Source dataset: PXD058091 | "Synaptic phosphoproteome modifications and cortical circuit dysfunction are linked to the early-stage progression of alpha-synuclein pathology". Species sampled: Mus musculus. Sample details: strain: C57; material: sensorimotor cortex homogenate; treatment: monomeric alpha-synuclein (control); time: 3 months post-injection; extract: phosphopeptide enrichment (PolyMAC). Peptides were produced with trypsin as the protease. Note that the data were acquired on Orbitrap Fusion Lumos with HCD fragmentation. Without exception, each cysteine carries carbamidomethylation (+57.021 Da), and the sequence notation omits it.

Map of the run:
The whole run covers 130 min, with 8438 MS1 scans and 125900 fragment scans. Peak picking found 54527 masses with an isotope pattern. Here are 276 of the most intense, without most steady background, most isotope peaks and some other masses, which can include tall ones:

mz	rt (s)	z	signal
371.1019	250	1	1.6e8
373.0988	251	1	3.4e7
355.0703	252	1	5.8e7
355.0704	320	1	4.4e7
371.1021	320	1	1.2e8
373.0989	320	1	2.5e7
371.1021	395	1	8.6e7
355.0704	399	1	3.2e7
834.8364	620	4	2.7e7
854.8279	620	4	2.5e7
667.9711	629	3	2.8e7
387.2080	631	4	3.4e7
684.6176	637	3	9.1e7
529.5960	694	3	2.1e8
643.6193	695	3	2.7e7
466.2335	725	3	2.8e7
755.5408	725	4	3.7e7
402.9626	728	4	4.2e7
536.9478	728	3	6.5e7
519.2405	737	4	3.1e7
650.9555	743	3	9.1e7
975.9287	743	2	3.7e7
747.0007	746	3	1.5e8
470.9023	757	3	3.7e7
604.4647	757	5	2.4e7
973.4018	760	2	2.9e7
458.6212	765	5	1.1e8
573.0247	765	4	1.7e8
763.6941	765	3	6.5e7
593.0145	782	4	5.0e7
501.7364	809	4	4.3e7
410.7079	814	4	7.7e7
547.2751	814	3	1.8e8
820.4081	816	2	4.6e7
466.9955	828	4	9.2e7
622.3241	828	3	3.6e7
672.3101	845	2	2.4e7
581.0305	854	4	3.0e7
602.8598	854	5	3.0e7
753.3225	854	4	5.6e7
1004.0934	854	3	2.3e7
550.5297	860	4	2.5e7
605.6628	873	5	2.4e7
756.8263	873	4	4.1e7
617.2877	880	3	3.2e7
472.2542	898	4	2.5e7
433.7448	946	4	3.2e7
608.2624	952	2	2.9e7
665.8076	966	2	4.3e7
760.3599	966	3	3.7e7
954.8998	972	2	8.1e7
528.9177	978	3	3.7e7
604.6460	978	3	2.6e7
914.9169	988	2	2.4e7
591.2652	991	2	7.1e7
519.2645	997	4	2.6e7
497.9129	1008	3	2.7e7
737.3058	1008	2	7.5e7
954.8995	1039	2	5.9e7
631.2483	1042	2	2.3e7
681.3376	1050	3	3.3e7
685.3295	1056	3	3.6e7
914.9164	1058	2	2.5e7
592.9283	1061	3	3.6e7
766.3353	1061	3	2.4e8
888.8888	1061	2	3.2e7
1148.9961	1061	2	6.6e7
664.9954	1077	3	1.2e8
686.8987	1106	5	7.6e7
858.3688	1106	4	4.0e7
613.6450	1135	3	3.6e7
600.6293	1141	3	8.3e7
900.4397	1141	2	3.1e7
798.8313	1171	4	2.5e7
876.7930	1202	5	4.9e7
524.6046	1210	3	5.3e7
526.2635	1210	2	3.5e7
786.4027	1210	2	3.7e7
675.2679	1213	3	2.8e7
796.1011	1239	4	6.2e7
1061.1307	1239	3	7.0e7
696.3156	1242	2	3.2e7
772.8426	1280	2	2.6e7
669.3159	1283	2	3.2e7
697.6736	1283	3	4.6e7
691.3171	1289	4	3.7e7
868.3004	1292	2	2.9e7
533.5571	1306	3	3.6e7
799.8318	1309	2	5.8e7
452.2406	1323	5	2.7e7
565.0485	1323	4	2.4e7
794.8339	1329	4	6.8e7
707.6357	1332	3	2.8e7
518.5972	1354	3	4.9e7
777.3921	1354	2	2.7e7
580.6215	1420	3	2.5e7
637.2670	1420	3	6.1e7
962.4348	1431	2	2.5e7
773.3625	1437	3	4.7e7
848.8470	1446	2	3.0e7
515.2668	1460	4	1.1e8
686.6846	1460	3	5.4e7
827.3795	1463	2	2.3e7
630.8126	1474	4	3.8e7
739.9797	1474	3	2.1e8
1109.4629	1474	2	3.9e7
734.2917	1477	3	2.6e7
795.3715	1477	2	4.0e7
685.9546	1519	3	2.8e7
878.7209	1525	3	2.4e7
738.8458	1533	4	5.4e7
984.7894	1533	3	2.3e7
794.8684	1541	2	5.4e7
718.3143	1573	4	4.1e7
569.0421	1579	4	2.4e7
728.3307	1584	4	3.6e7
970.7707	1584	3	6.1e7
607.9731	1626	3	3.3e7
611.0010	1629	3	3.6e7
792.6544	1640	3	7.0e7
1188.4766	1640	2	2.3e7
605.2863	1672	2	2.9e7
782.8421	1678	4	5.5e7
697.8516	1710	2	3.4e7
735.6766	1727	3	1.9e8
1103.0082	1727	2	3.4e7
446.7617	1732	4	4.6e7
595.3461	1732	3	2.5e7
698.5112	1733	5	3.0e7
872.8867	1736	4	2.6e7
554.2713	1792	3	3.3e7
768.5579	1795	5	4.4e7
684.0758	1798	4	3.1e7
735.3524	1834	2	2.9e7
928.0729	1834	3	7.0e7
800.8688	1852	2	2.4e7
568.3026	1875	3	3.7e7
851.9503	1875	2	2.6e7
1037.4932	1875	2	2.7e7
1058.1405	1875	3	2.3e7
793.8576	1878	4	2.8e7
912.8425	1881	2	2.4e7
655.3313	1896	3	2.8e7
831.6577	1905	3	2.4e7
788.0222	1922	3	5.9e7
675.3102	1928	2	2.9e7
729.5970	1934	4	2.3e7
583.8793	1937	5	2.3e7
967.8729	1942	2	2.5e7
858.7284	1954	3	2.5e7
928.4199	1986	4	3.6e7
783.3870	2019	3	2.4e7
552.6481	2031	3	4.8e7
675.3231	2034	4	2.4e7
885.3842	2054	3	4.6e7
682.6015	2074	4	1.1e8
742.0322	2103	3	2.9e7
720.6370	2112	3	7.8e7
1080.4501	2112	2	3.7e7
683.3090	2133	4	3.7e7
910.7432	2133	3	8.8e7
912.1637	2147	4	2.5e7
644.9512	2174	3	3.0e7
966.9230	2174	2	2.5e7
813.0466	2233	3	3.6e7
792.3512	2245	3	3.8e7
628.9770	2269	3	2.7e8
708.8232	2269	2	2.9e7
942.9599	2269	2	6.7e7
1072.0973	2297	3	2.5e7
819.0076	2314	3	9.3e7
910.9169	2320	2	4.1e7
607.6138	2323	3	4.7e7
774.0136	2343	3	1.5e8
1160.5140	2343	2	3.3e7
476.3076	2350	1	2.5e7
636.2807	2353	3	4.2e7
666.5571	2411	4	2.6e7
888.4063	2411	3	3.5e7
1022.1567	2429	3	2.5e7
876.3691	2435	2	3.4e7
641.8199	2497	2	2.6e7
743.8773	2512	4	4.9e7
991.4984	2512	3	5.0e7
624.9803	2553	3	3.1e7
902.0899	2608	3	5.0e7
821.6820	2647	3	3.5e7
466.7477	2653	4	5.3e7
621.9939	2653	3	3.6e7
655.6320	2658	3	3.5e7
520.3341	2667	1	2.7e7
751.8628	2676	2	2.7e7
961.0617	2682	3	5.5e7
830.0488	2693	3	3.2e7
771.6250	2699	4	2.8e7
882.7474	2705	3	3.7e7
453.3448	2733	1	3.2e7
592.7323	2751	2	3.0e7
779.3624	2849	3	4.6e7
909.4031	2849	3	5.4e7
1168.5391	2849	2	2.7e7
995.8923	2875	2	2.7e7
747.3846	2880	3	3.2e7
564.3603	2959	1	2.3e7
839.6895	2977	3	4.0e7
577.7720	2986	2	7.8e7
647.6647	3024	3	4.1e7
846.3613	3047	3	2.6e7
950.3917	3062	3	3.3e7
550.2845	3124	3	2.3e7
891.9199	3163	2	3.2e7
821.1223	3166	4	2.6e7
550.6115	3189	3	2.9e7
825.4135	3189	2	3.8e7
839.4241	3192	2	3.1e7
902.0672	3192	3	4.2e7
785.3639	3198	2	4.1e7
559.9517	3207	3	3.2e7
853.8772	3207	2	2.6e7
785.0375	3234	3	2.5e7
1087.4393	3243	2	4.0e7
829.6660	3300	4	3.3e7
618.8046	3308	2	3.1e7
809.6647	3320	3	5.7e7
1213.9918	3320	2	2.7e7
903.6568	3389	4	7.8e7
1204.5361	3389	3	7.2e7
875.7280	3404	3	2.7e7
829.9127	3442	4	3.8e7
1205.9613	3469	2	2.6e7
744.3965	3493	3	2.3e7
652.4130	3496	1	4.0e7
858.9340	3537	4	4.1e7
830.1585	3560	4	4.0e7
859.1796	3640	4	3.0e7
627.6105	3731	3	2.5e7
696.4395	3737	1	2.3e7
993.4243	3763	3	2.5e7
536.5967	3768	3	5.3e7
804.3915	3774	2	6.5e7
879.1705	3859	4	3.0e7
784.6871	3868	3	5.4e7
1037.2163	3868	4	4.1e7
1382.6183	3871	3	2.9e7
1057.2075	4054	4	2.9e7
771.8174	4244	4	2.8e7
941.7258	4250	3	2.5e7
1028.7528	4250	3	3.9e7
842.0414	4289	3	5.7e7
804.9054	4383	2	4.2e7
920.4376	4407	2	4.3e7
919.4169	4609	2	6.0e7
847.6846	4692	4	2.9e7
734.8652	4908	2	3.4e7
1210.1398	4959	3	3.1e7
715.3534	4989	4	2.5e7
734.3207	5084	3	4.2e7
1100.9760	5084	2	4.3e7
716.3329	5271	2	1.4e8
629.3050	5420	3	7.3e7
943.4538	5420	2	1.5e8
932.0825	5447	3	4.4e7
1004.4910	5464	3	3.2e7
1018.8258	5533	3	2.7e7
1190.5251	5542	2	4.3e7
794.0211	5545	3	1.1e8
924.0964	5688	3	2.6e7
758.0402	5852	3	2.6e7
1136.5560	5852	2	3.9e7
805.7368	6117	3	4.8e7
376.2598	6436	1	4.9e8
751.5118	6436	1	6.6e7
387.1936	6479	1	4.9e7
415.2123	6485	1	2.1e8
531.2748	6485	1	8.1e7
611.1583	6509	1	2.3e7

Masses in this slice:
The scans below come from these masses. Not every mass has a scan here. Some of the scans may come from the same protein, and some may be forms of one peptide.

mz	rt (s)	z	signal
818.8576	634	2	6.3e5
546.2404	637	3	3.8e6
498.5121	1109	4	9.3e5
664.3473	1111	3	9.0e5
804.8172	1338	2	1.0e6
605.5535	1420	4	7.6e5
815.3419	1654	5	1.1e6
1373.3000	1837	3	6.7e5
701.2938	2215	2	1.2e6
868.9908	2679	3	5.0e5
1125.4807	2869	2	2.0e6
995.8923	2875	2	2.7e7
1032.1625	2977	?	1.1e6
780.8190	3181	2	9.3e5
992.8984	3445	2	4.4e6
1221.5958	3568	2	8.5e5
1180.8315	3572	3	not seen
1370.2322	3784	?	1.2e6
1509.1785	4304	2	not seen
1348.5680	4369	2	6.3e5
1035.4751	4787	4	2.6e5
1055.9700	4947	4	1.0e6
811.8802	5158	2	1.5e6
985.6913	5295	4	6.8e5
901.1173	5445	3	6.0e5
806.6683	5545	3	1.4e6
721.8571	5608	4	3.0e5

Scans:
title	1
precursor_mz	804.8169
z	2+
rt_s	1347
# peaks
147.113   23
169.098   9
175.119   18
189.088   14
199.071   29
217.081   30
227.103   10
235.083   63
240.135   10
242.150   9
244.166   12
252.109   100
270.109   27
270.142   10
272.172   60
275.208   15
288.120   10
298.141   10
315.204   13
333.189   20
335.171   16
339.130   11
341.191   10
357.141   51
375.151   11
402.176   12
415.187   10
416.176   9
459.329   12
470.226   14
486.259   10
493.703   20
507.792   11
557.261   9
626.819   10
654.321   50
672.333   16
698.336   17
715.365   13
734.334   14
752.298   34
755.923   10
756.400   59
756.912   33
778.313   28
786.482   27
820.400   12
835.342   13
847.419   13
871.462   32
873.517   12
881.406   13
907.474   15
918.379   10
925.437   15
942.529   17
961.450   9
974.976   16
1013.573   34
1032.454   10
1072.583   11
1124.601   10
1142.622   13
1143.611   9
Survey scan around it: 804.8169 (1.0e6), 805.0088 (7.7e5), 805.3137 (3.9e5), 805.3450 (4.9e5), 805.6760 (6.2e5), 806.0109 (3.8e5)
Assignments: 175.12: y1 +R, 272.17: y2 +P, 752.30: y6, 217.08: b2 +DT, 288.12: b3 +A, 375.15: b4 +S, 341.19: y3-H3PO4, 654.32: y6-H3PO4, 835.34: y7-H3PO4, 199.07: b2-H2O, 270.11: b3-H2O, 357.14: b4-H2O, 470.23: b5-H2O, 557.26: b6-H2O, 189.09: a2
Possible peptides:
1. DTASLSTT[+79.9663]PSES[+79.9663]PR, fair
2. DTASLS[+79.9663]TTPSES[+79.9663]PR, speculative
3. DTASLST[+79.9663]TPSES[+79.9663]PR, speculative
Positional isomers that this scan does not fully resolve.
Source protein: Gephyrin (Gphn, Q8BUV3)

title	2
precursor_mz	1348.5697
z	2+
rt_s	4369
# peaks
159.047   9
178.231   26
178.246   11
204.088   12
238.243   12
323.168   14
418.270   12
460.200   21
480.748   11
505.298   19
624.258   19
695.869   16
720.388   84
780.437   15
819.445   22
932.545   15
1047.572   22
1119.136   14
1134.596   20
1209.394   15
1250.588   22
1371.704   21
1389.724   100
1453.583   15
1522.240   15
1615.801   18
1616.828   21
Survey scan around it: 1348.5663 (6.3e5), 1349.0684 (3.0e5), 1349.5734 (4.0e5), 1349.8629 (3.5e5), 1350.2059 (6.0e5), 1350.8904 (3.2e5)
Assignments: 418.27: y4, 505.30: y5 +S, 720.39: y8 +GSA, 819.45: y9 +V, 932.55: y10 +L, 1047.57: y11 +D, 1134.60: y12 +S, 1389.72: y15 +PGT, 1615.80: y17 +PE, 1371.70: y15-H2O
Possible peptides:
1. SDDGLS[+79.9663]TASS[+79.9663]PEPGTSDLVGSASSALK, speculative
2. SDDGLSTAS[+79.9663]S[+79.9663]PEPGTSDLVGSASSALK, speculative
3. SDDGLST[+79.9663]ASS[+79.9663]PEPGTSDLVGSASSALK, speculative
4. S[+79.9663]DDGLSTASS[+79.9663]PEPGTSDLVGSASSALK, speculative
Positional isomers that this scan does not fully resolve.
Source protein: BCL11 transcription factor A (Bcl11a, Q9QYE3), if the peptide is right

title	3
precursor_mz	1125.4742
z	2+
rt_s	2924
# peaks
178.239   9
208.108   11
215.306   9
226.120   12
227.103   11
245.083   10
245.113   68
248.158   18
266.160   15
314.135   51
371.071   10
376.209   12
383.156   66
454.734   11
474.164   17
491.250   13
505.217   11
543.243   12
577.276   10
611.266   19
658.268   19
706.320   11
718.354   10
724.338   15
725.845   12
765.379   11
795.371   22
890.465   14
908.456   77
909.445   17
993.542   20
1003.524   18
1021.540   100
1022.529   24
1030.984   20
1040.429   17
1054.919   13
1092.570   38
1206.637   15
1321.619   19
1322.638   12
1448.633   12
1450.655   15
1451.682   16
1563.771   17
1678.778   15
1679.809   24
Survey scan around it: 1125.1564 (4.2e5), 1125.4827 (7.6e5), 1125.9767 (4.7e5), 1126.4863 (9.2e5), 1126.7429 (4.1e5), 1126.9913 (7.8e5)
Assignments: 245.11: y2 +PE, 266.16: b2 +HK, 724.34: b6, 795.37: b7 +A, 908.46: b8 +L, 1021.54: b9 +I, 1092.57: b10 +A, 725.85: b13++ +NDE, 1563.77: b14 +L, 227.10: y2-H2O, 314.14: y3-H3PO4, 474.16: y4-H3PO4, 376.21: b3-H2O, 577.28: b5-H2O, 706.32: b6-H2O, 1003.52: b9-H2O, 993.54: a9
Possible peptides:
1. HKQNSEALIANDELDCS[+79.9663]PE, firm
Source protein: Solute carrier family 7 member 14 (Slc7a14, Q8BXR1)

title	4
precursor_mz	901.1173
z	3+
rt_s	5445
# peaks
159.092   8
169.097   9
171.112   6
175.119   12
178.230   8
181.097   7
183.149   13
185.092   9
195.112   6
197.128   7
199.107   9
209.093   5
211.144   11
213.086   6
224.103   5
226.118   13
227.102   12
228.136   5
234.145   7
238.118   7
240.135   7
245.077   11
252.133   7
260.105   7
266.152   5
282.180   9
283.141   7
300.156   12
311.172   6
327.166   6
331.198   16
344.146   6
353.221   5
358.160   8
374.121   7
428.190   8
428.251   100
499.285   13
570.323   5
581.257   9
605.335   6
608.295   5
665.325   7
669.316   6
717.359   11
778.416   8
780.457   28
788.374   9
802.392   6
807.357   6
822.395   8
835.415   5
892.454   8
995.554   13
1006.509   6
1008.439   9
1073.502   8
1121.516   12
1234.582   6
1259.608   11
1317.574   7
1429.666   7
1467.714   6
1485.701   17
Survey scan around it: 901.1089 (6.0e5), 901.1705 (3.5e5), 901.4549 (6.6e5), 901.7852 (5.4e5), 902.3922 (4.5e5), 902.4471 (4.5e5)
Assignments: 234.15: y2 +SK, 331.20: y3 +P, 428.25: y4 +P, 499.29: y5 +A, 570.32: y6 +A, 780.46: y8 +PL, 995.55: y10 +SQ, 1467.71: y14, 171.11: b2 +VA, 1008.44: b9, 1121.52: b10 +I, 240.14: b3-H3PO4, 327.17: b4-H3PO4, 282.18: int(PLA), 344.15: int(DEV), 358.16: int(IED), 374.12: int(EDE)
Possible peptides:
1. VAS[+79.9663]SVEQLNIIEDEVSQPLAAPPSK, tentative
2. VASS[+79.9663]VEQLNIIEDEVSQPLAAPPSK, tentative
Positional isomers that this scan does not fully resolve.
Source protein: Membrane-associated phosphatidylinositol transfer protein 2 (Pitpnm2, Q6ZPQ6)

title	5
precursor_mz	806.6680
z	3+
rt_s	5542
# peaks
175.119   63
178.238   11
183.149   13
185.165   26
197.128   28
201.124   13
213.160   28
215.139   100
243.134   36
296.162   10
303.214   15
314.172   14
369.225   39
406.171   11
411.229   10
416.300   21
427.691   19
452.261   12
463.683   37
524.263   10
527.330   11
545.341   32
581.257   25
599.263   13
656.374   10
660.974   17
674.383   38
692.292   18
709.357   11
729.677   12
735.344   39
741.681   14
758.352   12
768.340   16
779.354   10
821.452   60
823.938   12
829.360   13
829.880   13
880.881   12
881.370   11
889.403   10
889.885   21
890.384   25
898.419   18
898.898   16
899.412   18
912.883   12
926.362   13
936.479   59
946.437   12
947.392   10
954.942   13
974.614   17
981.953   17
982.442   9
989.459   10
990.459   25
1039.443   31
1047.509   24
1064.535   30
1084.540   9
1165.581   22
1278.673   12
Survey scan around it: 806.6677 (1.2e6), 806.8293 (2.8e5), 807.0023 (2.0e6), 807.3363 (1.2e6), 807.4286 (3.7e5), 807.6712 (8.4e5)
Assignments: nothing assigned
Possible peptides: no peptide assigned

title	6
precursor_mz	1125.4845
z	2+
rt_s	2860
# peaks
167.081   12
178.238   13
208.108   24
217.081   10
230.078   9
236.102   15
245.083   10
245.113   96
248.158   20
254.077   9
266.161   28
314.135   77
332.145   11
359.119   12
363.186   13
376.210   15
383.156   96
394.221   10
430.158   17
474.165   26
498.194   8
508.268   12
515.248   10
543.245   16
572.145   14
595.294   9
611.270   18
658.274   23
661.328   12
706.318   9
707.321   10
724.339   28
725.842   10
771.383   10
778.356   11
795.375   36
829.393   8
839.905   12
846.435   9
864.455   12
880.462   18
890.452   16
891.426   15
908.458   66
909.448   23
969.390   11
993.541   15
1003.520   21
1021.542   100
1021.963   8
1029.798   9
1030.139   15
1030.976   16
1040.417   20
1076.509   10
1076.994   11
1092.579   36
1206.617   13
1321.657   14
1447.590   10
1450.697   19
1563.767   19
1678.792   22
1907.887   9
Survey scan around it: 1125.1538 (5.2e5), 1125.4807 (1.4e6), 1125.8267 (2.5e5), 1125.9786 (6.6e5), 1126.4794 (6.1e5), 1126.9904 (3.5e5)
Same precursor as scan 3. Shared peaks include scan 3's b6, b7, b8, b9, b10, b13++, b14 and y2.
Assignments: 245.11: y2 +PE, 572.15: y4 +CS[+79.9663], 266.16: b2 +HK, 394.22: b3 +Q, 508.27: b4 +N, 595.29: b5 +S, 724.34: b6 +E, 795.38: b7 +A, 908.46: b8 +L, 1021.54: b9 +I, 1092.58: b10 +A, 1206.62: b11 +N, 1321.66: b12 +D, 661.33: b12++, 1450.70: b13 +E, 725.84: b13++, 1563.77: b14 +L, 1678.79: b15 +D, 839.91: b15++, 314.14: y3-H3PO4, 474.17: y4-H3PO4, 376.21: b3-H2O, 706.32: b6-H2O, 707.32: b6-NH3, 778.36: b7-NH3, 890.45: b8-H2O, 891.43: b8-NH3, 1003.52: b9-H2O, 880.46: a8, 993.54: a9, 217.08: int(SE), 230.08: int(ND), 359.12: int(NDE), 430.16: int(ANDE)
Possible peptides:
1. HKQNSEALIANDELDCS[+79.9663]PE, good
Source protein: Solute carrier family 7 member 14 (Slc7a14, Q8BXR1)

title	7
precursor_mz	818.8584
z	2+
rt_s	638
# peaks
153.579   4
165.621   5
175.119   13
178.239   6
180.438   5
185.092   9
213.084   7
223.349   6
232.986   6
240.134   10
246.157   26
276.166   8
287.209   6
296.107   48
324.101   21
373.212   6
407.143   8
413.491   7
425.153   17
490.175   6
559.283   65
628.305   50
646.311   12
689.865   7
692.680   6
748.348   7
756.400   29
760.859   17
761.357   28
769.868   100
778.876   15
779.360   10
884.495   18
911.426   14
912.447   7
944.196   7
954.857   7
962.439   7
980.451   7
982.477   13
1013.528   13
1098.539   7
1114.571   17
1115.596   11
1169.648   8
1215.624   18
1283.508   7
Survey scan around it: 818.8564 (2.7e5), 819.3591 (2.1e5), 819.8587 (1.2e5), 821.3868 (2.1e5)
Assignments: 175.12: y1 +R, 246.16: y2 +A, 559.28: y5 +PSE, 982.48: y8 +KKS[+79.9663], 324.10: b2 +CY, 425.15: b3 +T, 911.43: b7, 628.31: y6-H3PO4, 756.40: y7-H3PO4, 884.50: y8-H3PO4, 1013.53: y9-H3PO4, 1114.57: y10-H3PO4, 1215.62: y11-H3PO4, 407.14: b3-H2O, 980.45: b8-H3PO4, 296.11: a2, 769.87: prec-H3PO4++, 185.09: int(PS)
Possible peptides:
1. CYTTEKKS[+79.9663]PSEAR, firm
Source protein: Microtubule-associated protein 1B (Map1b, P14873)

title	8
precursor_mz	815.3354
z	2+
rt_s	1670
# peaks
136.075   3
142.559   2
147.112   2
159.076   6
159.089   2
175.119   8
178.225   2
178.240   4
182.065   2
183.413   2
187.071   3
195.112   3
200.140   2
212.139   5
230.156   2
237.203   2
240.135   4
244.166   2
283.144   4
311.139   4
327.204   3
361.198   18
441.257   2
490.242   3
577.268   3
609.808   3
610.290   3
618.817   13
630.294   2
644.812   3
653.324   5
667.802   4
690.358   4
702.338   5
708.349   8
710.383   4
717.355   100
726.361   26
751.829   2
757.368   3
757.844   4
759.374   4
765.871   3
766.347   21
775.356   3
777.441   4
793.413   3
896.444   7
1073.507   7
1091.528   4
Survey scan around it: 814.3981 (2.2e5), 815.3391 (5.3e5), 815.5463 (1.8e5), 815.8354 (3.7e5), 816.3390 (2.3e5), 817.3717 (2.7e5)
Assignments: 175.12: y1 +R, 361.20: y2 +W, 490.24: y3 +E, 577.27: y4 +S, 690.36: y5 +I, 667.80: y10++, 759.37: y6-H3PO4, 896.44: y7-H3PO4, 618.82: y10-H3PO4++, 766.35: prec-H3PO4++, 159.09: imm. W
Possible peptides:
1. GAS[+79.9663]PSRHS[+79.9663]ISEWR, good
Source protein: Membrane-associated phosphatidylinositol transfer protein 2 (Pitpnm2, Q6ZPQ6)

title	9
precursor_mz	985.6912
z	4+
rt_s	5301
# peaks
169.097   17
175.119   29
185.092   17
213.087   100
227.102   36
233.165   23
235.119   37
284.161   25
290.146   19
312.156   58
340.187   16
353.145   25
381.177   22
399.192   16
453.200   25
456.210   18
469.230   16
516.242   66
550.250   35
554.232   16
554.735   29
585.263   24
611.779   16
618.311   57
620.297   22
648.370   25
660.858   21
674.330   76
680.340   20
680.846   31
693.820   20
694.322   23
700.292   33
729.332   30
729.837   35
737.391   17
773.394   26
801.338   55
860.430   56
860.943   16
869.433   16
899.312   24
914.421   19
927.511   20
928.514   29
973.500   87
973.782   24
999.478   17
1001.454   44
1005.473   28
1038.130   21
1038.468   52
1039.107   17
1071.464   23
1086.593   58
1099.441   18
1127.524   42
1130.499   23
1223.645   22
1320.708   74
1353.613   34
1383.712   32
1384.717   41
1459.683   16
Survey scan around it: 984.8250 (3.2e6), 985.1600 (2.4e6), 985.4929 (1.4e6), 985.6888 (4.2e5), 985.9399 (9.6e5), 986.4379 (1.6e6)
Assignments: 175.12: y1 +R, 674.33: y5, 773.39: y6 +V, 860.43: y7 +S, 973.50: y8 +L, 1086.59: y9 +L, 1223.65: y10 +H, 1320.71: y11 +P, 660.86: y11++, 860.94: y16++, 1130.50: y21++, 233.17: a2, 284.16: int(SVP), 312.16: int(PDV), 340.19: int(PEL), 453.20: int(PPEE), 550.25: int(PPPEE)
Possible peptides:
1. FLPDVS[+79.9663]APPPEEPHSDS[+79.9663]EGAGSGAQPHLLSVPELCR, tentative
2. FLPDVS[+79.9663]APPPEEPHS[+79.9663]DSEGAGSGAQPHLLSVPELCR, speculative
3. FLPDVSAPPPEEPHS[+79.9663]DS[+79.9663]EGAGSGAQPHLLSVPELCR, speculative
Positional isomers that this scan does not fully resolve.
Source protein: Reticulophagy regulator 2 (Retreg2, Q6NS82)

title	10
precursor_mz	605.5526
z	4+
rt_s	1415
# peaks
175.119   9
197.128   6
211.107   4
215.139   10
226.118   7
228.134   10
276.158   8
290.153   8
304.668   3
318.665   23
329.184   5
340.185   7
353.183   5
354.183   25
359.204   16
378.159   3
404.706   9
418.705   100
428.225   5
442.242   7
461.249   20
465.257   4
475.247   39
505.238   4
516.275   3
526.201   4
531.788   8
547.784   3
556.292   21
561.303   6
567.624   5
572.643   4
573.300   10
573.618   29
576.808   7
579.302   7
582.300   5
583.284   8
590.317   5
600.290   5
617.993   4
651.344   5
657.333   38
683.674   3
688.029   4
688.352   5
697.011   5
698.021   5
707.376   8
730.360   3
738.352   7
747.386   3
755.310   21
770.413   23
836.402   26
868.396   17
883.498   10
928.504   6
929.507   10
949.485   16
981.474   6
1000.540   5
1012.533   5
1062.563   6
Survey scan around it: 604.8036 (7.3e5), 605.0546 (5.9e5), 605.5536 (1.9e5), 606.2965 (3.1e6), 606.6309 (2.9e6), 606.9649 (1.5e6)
Assignments: nothing assigned
Possible peptides: unknown

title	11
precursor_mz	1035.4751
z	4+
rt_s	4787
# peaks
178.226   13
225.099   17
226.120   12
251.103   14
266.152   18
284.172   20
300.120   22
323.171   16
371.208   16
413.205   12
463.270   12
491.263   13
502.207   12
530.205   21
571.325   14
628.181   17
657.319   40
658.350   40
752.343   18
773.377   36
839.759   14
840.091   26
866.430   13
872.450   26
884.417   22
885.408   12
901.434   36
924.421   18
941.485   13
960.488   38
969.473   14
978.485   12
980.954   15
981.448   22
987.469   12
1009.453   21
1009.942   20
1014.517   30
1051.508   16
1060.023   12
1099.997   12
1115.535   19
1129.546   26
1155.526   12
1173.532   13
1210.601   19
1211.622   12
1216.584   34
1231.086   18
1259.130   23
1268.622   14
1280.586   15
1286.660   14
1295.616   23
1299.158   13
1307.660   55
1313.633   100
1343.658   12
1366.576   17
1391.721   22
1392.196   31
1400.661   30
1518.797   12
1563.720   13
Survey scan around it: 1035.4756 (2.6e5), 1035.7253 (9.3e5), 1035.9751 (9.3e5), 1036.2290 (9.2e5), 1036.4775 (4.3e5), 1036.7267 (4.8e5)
Assignments: 284.17: y2 +HK, 371.21: y3 +S, 571.33: y5 +SL, 658.35: y6 +S, 773.38: y7 +D, 901.43: y8 +Q, 1014.52: y9 +I, 1129.55: y10 +D, 1216.58: y11 +S, 1313.63: y12 +P, 657.32: y12++, 1400.66: y13 +S, 1563.72: y14 +Y, 1231.09: b23++, 884.42: y8-NH3, 1295.62: y12-H2O, 628.18: b5-NH3, 752.34: b14-NH3++, 980.95: b18-NH3++, 1009.45: b19-NH3++, 225.10: int(SH), 251.10: int(YS), 300.12: int(PSD), 413.21: int(PSDI), 981.45: b18-NH3++ 13C
Possible peptides:
1. QS[+79.9663]PDHPTLGASVLHITENGPTEVDYSPSDIQDSSLSHK, fair
2. QSPDHPT[+79.9663]LGASVLHITENGPTEVDYSPSDIQDSSLSHK, speculative
3. QSPDHPTLGAS[+79.9663]VLHITENGPTEVDYSPSDIQDSSLSHK, speculative
Positional isomers that this scan does not fully resolve.
Source protein: Microtubule-associated protein 1B (Map1b, P14873), if the peptide is right

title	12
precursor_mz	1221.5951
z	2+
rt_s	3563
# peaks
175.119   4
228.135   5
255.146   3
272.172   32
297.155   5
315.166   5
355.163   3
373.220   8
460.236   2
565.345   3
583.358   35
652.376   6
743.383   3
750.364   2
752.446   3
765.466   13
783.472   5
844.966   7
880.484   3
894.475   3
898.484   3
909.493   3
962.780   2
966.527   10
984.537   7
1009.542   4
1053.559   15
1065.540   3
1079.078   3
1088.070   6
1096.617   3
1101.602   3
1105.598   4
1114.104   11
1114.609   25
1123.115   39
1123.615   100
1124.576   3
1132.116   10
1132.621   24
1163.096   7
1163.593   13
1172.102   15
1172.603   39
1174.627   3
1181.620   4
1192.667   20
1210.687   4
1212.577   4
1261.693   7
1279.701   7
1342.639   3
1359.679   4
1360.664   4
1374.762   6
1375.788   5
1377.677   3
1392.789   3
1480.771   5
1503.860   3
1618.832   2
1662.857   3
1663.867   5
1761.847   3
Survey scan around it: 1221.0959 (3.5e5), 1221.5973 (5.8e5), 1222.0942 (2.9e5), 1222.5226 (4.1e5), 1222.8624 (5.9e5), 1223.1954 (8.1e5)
Assignments: 175.12: y1 +R, 272.17: y2 +P, 373.22: y3 +T, 583.36: y5 +PL, 1377.68: y12, 228.14: b2 +VQ, 255.15: y2-NH3, 565.35: y5-H2O, 652.38: y6-H3PO4, 765.47: y7-H3PO4, 880.48: y8-H3PO4, 1192.67: y11-H3PO4, 1279.70: y12-H3PO4, 1360.66: y12-NH3, 1392.79: y13-H3PO4, 297.16: b3-H3PO4, 966.53: b9-H3PO4, 1053.56: b10-H3PO4, 1480.77: b14-H3PO4, 1172.10: prec-H3PO4++, 1212.58: prec-NH3++, 315.17: int(GEK), 1172.60: prec-H3PO4++ 13C
Possible peptides:
1. VQS[+79.9663]LEGEKLSPKSDIS[+79.9663]PLTPR picked at isotope +1, fair
2. VQSLEGEKLS[+79.9663]PKSDIS[+79.9663]PLTPR picked at isotope +1, speculative
Positional isomers that this scan does not fully resolve.
Source protein: Microtubule-associated protein 1B (Map1b, P14873)

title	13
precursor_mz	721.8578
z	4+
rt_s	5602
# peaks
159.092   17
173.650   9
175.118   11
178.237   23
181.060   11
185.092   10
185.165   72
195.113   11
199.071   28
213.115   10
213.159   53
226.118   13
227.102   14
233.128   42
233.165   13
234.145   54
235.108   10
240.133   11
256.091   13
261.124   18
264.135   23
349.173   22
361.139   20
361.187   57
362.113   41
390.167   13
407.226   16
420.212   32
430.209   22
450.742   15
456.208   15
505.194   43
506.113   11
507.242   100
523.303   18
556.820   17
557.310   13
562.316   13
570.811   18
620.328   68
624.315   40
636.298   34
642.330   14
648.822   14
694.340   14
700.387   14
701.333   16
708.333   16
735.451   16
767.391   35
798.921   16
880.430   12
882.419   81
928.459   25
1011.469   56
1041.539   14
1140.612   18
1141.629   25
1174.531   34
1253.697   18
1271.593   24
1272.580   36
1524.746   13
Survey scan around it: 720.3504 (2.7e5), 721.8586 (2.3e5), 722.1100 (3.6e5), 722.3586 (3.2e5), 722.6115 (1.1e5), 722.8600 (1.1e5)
Assignments: 234.15: y2 +SK, 349.17: y3 +D, 420.21: y4 +A, 507.24: y5 +S, 620.33: y6 +L, 767.39: y7 +F, 882.42: y8 +D, 1011.47: y9 +E, 1174.53: y10 +Y, 1271.59: y11 +P, 636.30: y11++, 213.16: b2 +VL, 1140.61: b10, 570.81: b10++, 1253.70: b11 +L, 735.45: b7-H3PO4, 798.92: b15-NH3++, 928.46: b17-H2O++, 185.17: a2, 185.09: int(SP), 195.11: int(PP), 233.13: int(PY-CO), 261.12: int(PY), 361.14: int(GSES), 362.11: int(S[+79.9663]PP), 390.17: int(PYE), 505.19: int(PYED)
Possible peptides:
1. VLSPLRS[+79.9663]PPLLGSESPYEDFLSADSK, tentative
2. VLS[+79.9663]PLRSPPLLGSESPYEDFLSADSK, speculative
Positional isomers that this scan does not fully resolve.
Source protein: Microtubule-associated protein 1B (Map1b, P14873)

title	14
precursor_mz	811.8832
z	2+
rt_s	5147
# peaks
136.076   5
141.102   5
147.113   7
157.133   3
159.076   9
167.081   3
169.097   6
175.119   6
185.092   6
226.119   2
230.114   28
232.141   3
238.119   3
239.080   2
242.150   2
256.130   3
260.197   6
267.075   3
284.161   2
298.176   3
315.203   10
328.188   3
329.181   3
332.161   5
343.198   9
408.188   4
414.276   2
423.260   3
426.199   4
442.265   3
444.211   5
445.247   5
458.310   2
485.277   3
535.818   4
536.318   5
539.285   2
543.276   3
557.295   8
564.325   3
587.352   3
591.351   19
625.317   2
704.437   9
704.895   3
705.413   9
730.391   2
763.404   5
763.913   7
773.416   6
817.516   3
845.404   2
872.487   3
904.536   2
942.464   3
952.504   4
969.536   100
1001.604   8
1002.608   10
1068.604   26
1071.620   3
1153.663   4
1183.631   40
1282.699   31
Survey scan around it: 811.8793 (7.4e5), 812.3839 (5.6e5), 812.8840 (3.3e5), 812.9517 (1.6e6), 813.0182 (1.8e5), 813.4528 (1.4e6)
Assignments: 147.11: y1 +K, 260.20: y2 +L, 423.26: y3 +Y, 591.35: y5 +PA, 704.44: y6 +L, 817.52: y7 +I, 1001.60: y9 +PS, 267.08: b2 +S[+79.9663]V, 535.82: y10-H3PO4++, 169.10: b2-H3PO4, 256.13: b3-H3PO4, 239.08: a2, 136.08: imm. Y, 1002.61: y9 13C
Possible peptides:
1. S[+79.9663]VSTS[+79.9663]PSILPAYLK, good
Source protein: G protein-regulated inducer of neurite outgrowth 3 (Gprin3, Q8BWS5)

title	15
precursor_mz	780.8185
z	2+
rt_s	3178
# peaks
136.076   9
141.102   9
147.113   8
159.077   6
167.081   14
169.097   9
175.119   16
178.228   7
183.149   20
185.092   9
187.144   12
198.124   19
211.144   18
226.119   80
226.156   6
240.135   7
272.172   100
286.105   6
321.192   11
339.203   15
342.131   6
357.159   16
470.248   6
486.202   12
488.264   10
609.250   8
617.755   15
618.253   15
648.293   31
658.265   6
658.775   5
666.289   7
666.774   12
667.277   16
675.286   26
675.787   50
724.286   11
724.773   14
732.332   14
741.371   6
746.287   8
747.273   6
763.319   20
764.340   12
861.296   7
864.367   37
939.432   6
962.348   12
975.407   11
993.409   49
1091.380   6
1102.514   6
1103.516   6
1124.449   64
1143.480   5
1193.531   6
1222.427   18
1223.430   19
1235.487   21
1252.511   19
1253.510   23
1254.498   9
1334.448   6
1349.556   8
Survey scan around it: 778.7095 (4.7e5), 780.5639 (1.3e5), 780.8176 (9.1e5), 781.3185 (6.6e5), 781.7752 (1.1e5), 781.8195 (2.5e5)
Assignments: 175.12: y1 +R, 272.17: y2 +P, 861.30: y6, 962.35: y7 +T, 1091.38: y8 +E, 1222.43: y9 +M, 211.14: b2 +LP, 339.20: b3 +Q, 470.25: b4 +M, 488.26: y4-H3PO4, 648.29: y5-H3PO4, 763.32: y6-H3PO4, 864.37: y7-H3PO4, 993.41: y8-H3PO4, 1124.45: y9-H3PO4, 1252.51: y10-H3PO4, 1349.56: y11-H3PO4, 675.29: y11-H3PO4++, 321.19: b3-H2O, 183.15: a2, 198.12: int(PQ-CO), 226.12: int(PQ), 357.16: int(PQM), 486.20: int(PQME), 1223.43: y9 13C, 1253.51: y10-H3PO4 13C
Possible peptides:
1. LPQMETDCFS[+79.9663]PR, firm
Source protein: Isoform 5 of E3 ubiquitin-protein ligase UBR4 (Ubr4, A2AN08-5)

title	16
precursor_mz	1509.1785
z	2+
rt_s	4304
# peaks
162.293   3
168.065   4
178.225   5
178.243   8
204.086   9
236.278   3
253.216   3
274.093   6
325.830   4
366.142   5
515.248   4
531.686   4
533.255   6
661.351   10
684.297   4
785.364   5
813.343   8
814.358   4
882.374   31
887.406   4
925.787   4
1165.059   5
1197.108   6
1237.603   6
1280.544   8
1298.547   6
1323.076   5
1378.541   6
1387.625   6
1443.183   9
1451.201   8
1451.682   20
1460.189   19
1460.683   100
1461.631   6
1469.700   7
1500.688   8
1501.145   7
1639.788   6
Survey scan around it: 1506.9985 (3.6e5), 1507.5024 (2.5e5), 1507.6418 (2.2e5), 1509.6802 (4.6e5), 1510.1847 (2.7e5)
Assignments: 533.26: y4, 661.35: y5 +K, 1237.60: y10, 1639.79: y14, 684.30: b6, 813.34: b7 +E, 1378.54: b12, 515.25: y4-H2O, 887.41: y7-NH3, 882.37: b8-H3PO4, 1280.54: b12-H3PO4, 1298.55: b23-NH3++, 1460.19: prec-H3PO4++, 1500.69: prec-NH3++
Possible peptides:
1. [-17.0265]-QGFPDRES[+79.9663]PVSDLTSTGLYQDKQEEK, good
Source protein: Microtubule-associated protein 1B (Map1b, P14873)

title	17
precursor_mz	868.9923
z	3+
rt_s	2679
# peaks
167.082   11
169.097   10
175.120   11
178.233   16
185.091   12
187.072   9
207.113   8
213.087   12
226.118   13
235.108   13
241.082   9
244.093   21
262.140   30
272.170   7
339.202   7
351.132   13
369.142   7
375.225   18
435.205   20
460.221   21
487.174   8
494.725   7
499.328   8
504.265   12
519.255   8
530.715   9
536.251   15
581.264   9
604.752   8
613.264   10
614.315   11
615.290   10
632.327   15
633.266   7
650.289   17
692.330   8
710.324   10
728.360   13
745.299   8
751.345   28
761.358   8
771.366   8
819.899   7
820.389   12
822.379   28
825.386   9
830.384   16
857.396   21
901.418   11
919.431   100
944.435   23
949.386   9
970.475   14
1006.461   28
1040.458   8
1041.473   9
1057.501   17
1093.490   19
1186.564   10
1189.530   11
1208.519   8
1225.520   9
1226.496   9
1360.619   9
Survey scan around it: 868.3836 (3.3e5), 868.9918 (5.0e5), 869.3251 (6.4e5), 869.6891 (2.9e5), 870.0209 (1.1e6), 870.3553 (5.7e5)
Assignments: 435.21: y4, 536.25: y5 +T, 650.29: y6 +N, 751.35: y7 +T, 822.38: y8 +A, 919.43: y9 +P, 460.22: y9++, 1006.46: y10 +S, 1093.49: y11 +S, 633.27: y6-NH3, 901.42: y9-H2O, 494.73: y10-H2O++, 213.09: b2-H2O
Possible peptides:
1. ETCS[+79.9663]PVS[+79.9663]EGEEFSSPATNTCGAK, tentative
2. ET[+79.9663]CS[+79.9663]PVSEGEEFSSPATNTCGAK, speculative
3. ET[+79.9663]CSPVS[+79.9663]EGEEFSSPATNTCGAK, speculative
Positional isomers that this scan does not fully resolve.
Source protein: Solute carrier family 7 member 14 (Slc7a14, Q8BXR1)

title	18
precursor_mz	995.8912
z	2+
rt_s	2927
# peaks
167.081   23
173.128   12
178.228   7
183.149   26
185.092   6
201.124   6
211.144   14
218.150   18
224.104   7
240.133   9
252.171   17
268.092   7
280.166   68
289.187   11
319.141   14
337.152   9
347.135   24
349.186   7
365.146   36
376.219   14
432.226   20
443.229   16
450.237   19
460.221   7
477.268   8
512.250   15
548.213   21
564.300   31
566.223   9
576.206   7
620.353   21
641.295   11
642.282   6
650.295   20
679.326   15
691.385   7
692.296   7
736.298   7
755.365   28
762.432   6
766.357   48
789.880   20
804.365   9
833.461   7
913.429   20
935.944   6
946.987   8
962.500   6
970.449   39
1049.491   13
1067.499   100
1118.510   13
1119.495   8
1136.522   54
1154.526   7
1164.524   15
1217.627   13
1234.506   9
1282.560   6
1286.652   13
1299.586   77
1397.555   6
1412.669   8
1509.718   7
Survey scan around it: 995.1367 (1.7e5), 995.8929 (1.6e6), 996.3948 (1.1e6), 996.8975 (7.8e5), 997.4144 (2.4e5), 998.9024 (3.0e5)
Assignments: 218.15: y2 +AK, 289.19: y3 +A, 376.22: y4 +S, 477.27: y5 +T, 564.30: y6 +S, 679.33: y7 +D, 766.36: y8 +S, 913.43: y9 +F, 970.45: y10 +G, 1067.50: y11 +P, 1234.51: y12 +S[+79.9663], 1397.56: y13 +Y, 804.37: y15++ +PL, 201.12: y2-NH3, 1049.49: y11-H2O, 1136.52: y12-H3PO4, 1299.59: y13-H3PO4, 650.30: y13-H3PO4++, 1412.67: y14-H3PO4, 1509.72: y15-H3PO4, 755.37: y15-H3PO4++, 576.21: b5-H2O, 183.15: int(PL-CO), 211.14: int(PL)
Possible peptides:
1. ESS[+79.9663]PLYS[+79.9663]PGFSDSTSAAK, fair
2. ES[+79.9663]SPLYS[+79.9663]PGFSDSTSAAK, speculative
Positional isomers that this scan does not fully resolve.
Source protein: Microtubule-associated protein 1B (Map1b, P14873)

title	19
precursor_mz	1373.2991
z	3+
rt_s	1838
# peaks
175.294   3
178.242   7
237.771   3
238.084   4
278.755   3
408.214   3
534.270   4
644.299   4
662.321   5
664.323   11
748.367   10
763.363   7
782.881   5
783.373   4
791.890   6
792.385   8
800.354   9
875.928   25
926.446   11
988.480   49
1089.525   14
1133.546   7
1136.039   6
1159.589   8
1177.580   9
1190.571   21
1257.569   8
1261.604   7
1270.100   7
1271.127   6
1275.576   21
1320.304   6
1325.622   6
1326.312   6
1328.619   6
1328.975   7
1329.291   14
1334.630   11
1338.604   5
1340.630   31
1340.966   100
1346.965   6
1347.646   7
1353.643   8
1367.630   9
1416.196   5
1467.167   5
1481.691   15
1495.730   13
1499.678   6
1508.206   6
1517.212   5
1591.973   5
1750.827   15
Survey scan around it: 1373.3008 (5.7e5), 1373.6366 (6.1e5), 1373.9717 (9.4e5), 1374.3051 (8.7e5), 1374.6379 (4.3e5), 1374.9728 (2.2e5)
Assignments: 534.27: y5, 662.32: y6 +Q, 763.36: y7 +T, 988.48: y9 +PQ, 1089.53: y10 +T, 1190.57: y11 +T, 664.32: y12++ +H, 1495.73: y14 +PA, 748.37: y14++, 791.89: y15++ +S, 1750.83: y17 +PA, 875.93: y17++, 926.45: y18++ +T, 1270.10: y25++, 644.30: y6-H2O, 782.88: y15-H2O++, 783.37: y15-NH3++, 1261.60: y25-NH3++, 1325.62: y26-NH3++, 800.35: b7-H3PO4, 1353.64: b12-H3PO4, 1481.69: b13-H3PO4, 1340.63: prec-H3PO4+++, 1367.63: prec-NH3+++, 792.39: y15++ 13C, 1340.97: prec-H3PO4+++ 13C
Possible peptides:
1. T[+79.9663]QSEESRPQSLQQPATSTTETPASPAHTTPQTQNTSGR, speculative
2. TQS[+79.9663]EESRPQSLQQPATSTTETPASPAHTTPQTQNTSGR, speculative
3. TQSEES[+79.9663]RPQSLQQPATSTTETPASPAHTTPQTQNTSGR, speculative
4. TQSEESRPQS[+79.9663]LQQPATSTTETPASPAHTTPQTQNTSGR, speculative
Positional isomers that this scan does not fully resolve.
Source protein: Cyclic AMP-dependent transcription factor ATF-2 (Atf2, P16951)

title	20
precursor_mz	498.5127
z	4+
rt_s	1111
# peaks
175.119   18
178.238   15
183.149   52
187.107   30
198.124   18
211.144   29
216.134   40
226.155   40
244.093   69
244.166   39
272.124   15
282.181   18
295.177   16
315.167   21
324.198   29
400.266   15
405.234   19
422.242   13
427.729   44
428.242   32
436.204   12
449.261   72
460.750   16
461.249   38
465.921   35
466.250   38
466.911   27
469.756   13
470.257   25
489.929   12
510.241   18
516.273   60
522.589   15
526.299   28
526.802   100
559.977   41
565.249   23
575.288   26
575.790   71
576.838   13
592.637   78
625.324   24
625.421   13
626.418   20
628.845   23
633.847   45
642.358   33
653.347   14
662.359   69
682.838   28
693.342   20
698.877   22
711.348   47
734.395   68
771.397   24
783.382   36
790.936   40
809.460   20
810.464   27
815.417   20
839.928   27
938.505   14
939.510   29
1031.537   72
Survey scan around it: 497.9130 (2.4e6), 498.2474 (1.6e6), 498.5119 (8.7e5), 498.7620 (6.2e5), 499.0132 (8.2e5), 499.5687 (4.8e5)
Assignments: 436.20: y4, 565.25: y5 +E, 693.34: y6 +K, 1031.54: y10, 516.27: y10++, 628.85: y12++ +PK, 783.38: y15++ +AAS[+79.9663], 522.59: y15+++, 839.93: y16++ +L, 592.64: y17+++ +P, 216.13: b2 +SK, 698.88: y14-H3PO4++, 734.40: y15-H3PO4++, 790.94: y16-H3PO4++, 198.12: b2-H2O, 295.18: b3-H2O, 282.18: int(PLA)
Possible peptides:
1. SKPLAAS[+79.9663]PKPGALKESSDK, firm
Source protein: Microtubule-associated protein 1B (Map1b, P14873)

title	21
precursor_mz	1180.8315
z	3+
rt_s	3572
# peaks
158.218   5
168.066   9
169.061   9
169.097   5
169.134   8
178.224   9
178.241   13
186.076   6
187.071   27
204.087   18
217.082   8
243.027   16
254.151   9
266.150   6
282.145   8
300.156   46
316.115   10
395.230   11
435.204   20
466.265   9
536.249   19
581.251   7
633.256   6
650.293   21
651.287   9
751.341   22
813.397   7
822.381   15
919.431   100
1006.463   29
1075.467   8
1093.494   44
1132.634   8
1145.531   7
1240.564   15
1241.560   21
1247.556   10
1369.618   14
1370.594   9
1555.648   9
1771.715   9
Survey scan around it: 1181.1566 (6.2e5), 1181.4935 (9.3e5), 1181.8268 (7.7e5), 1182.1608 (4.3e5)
Assignments: 435.20: y4, 536.25: y5 +T, 650.29: y6 +N, 751.34: y7 +T, 822.38: y8 +A, 919.43: y9 +P, 1006.46: y10 +S, 1093.49: y11 +S, 1240.56: y12 +F, 1369.62: y13 +E, 1555.65: y15 +GE, 187.07: b2 +EG, 300.16: b3 +I, 1145.53: b10, 633.26: y6-NH3, 169.06: b2-H2O, 282.15: b3-H2O, 395.23: b4-H2O, 466.27: b5-H2O, 169.10: int(PA), 217.08: int(SE), 316.12: int(EGE), 1241.56: y12 13C
Possible peptides:
1. EGILADCEKETCS[+79.9663]PVSEGEEFSSPATNTCGAK, fair
2. EGILADCEKETCSPVS[+79.9663]EGEEFSSPATNTCGAK, speculative
3. EGILADCEKET[+79.9663]CSPVSEGEEFSSPATNTCGAK, speculative
Positional isomers that this scan does not fully resolve.
Source protein: Solute carrier family 7 member 14 (Slc7a14, Q8BXR1)

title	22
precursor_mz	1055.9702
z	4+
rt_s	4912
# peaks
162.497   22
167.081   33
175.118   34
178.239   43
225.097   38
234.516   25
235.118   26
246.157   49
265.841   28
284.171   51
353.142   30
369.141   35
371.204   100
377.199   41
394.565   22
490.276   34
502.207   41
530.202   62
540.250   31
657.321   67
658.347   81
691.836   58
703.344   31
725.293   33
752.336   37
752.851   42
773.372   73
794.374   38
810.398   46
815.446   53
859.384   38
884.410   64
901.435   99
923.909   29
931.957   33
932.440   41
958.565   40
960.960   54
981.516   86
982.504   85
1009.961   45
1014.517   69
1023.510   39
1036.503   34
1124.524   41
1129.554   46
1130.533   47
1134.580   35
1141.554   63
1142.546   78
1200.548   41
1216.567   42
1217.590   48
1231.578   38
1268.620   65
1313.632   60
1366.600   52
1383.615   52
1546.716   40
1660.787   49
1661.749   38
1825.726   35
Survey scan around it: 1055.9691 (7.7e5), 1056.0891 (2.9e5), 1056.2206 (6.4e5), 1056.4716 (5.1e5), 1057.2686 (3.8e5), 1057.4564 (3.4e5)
Assignments: 284.17: y2 +HK, 371.20: y3 +S, 658.35: y6 +SSL, 773.37: y7 +D, 901.44: y8 +Q, 1014.52: y9 +I, 1129.55: y10 +D, 1216.57: y11 +S, 1313.63: y12 +P, 657.32: y12++, 1383.62: b13, 932.44: b17++, 859.38: b24+++, 884.41: y8-NH3, 691.84: y13-H3PO4++, 1366.60: b13-NH3, 752.34: b14-NH3++, 923.91: b17-NH3++
Possible peptides:
1. QSPDHPTLGAS[+79.9663]VLHITENGPTEVDYS[+79.9663]PSDIQDSSLSHK picked at isotope +2, speculative
2. QS[+79.9663]PDHPTLGASVLHITENGPTEVDYS[+79.9663]PSDIQDSSLSHK picked at isotope +2, speculative
3. QSPDHPT[+79.9663]LGASVLHITENGPTEVDYS[+79.9663]PSDIQDSSLSHK picked at isotope +2, speculative
Positional isomers that this scan does not fully resolve.
Source protein: Microtubule-associated protein 1B (Map1b, P14873), if the peptide is right

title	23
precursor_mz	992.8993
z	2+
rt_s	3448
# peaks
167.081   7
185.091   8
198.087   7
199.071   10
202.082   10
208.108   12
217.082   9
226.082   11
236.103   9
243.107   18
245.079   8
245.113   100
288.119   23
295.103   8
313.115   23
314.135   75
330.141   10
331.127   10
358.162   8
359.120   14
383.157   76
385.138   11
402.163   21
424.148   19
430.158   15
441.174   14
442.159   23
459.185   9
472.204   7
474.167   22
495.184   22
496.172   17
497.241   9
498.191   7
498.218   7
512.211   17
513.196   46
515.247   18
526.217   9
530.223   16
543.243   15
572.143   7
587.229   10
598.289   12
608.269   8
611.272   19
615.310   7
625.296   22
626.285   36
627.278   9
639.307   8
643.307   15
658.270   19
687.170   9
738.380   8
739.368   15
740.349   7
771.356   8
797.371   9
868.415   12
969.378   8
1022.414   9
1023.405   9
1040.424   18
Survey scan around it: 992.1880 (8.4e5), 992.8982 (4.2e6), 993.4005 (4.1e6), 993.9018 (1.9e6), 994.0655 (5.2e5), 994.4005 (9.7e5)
Against scan 3, the neutral mass is about 265.15 Da lighter. The peaks in common include scan 3's y2. Shifted by that mass: that scan's b6 to 459.19 (b4 here), b7 to 530.22 (b5 here), b8 to 643.31 (b6 here).
Assignments: 245.11: y2 +PE, 572.14: y4 +CS[+79.9663], 687.17: y5 +D, 243.11: b2 +QN, 330.14: b3 +S, 459.19: b4 +E, 530.22: b5 +A, 643.31: b6 +L, 314.14: y3-H3PO4, 474.17: y4-H3PO4, 226.08: b2-NH3, 313.12: b3-NH3, 441.17: b4-H2O, 442.16: b4-NH3, 512.21: b5-H2O, 513.20: b5-NH3, 625.30: b6-H2O, 626.29: b6-NH3, 738.38: b7-H2O, 739.37: b7-NH3, 615.31: a6, 199.07: int(SE-H2O), 202.08: int(NS), 217.08: int(SE), 245.08: int(DE), 288.12: int(SEA), 331.13: int(NSE), 358.16: int(DEL), 359.12: int(NDE), 402.16: int(NSEA), 430.16: int(ANDE), 472.20: int(NDEL)
Possible peptides:
1. QNSEALIANDELDCS[+79.9663]PE, firm
Source protein: Solute carrier family 7 member 14 (Slc7a14, Q8BXR1)

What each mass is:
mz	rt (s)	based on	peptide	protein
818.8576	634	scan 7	CYTTEKKS[+79.9663]PSEAR	Map1b
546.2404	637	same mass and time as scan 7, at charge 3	CYTTEKKS[+79.9663]PSEAR	Map1b
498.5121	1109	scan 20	SKPLAAS[+79.9663]PKPGALKESSDK	Map1b
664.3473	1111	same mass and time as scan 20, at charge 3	SKPLAAS[+79.9663]PKPGALKESSDK	Map1b
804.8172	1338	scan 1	DTASLSTT[+79.9663]PSES[+79.9663]PR (site uncertain)	Gphn
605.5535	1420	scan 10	unassigned	-
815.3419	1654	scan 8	GAS[+79.9663]PSRHS[+79.9663]ISEWR	Pitpnm2
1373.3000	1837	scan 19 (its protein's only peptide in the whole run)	T[+79.9663]QSEESRPQSLQQPATSTTETPASPAHTTPQTQNTSGR (site uncertain)	Atf2 (rests on one peptide)
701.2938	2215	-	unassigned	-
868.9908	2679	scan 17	ETCS[+79.9663]PVS[+79.9663]EGEEFSSPATNTCGAK (site uncertain)	Slc7a14
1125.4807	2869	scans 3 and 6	HKQNSEALIANDELDCS[+79.9663]PE	Slc7a14
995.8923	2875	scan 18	ESS[+79.9663]PLYS[+79.9663]PGFSDSTSAAK (site uncertain)	Map1b
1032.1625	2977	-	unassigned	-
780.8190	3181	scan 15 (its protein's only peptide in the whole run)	LPQMETDCFS[+79.9663]PR	Ubr4 (rests on one peptide)
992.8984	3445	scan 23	QNSEALIANDELDCS[+79.9663]PE	Slc7a14
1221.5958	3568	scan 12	VQS[+79.9663]LEGEKLSPKSDIS[+79.9663]PLTPR picked at isotope +1 (site uncertain)	Map1b
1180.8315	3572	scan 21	EGILADCEKETCS[+79.9663]PVSEGEEFSSPATNTCGAK (site uncertain)	Slc7a14
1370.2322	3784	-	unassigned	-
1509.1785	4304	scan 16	[-17.0265]-QGFPDRES[+79.9663]PVSDLTSTGLYQDKQEEK	Map1b
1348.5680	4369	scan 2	SDDGLS[+79.9663]TASS[+79.9663]PEPGTSDLVGSASSALK (only a guess)	Bcl11a, if the peptide is right
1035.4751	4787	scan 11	QS[+79.9663]PDHPTLGASVLHITENGPTEVDYSPSDIQDSSLSHK (uncertain)	Map1b, if the peptide is right
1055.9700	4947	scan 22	QSPDHPTLGAS[+79.9663]VLHITENGPTEVDYS[+79.9663]PSDIQDSSLSHK picked at isotope +2 (only a guess)	Map1b, if the peptide is right
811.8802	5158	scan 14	S[+79.9663]VSTS[+79.9663]PSILPAYLK	Gprin3
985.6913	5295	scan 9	FLPDVS[+79.9663]APPPEEPHSDS[+79.9663]EGAGSGAQPHLLSVPELCR (site uncertain)	Retreg2
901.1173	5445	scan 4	VAS[+79.9663]SVEQLNIIEDEVSQPLAAPPSK (site uncertain)	Pitpnm2
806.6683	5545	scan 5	unassigned	-
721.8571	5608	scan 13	VLSPLRS[+79.9663]PPLLGSESPYEDFLSADSK (site uncertain)	Map1b

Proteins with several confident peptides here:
- Scans 3, 6, 17, 21 and 23: 4 peptides of Solute carrier family 7 member 14 (Slc7a14, Q8BXR1). These scans cover residues 453-484 and 753-771 of its 771 residues.
- Scans 4 and 8: 2 peptides of Membrane-associated phosphatidylinositol transfer protein 2 (Pitpnm2, Q6ZPQ6). These scans cover residues 314-326 and 394-418 of its 1335 residues.
- Scans 7, 12, 13, 16, 18 and 20: 6 peptides of Microtubule-associated protein 1B (Map1b, P14873). These scans cover residues 1389-1414, 1431-1456, 1766-1804, 2061-2073 and 2261-2279 of its 2464 residues. Scans 11 and 22 may belong here too.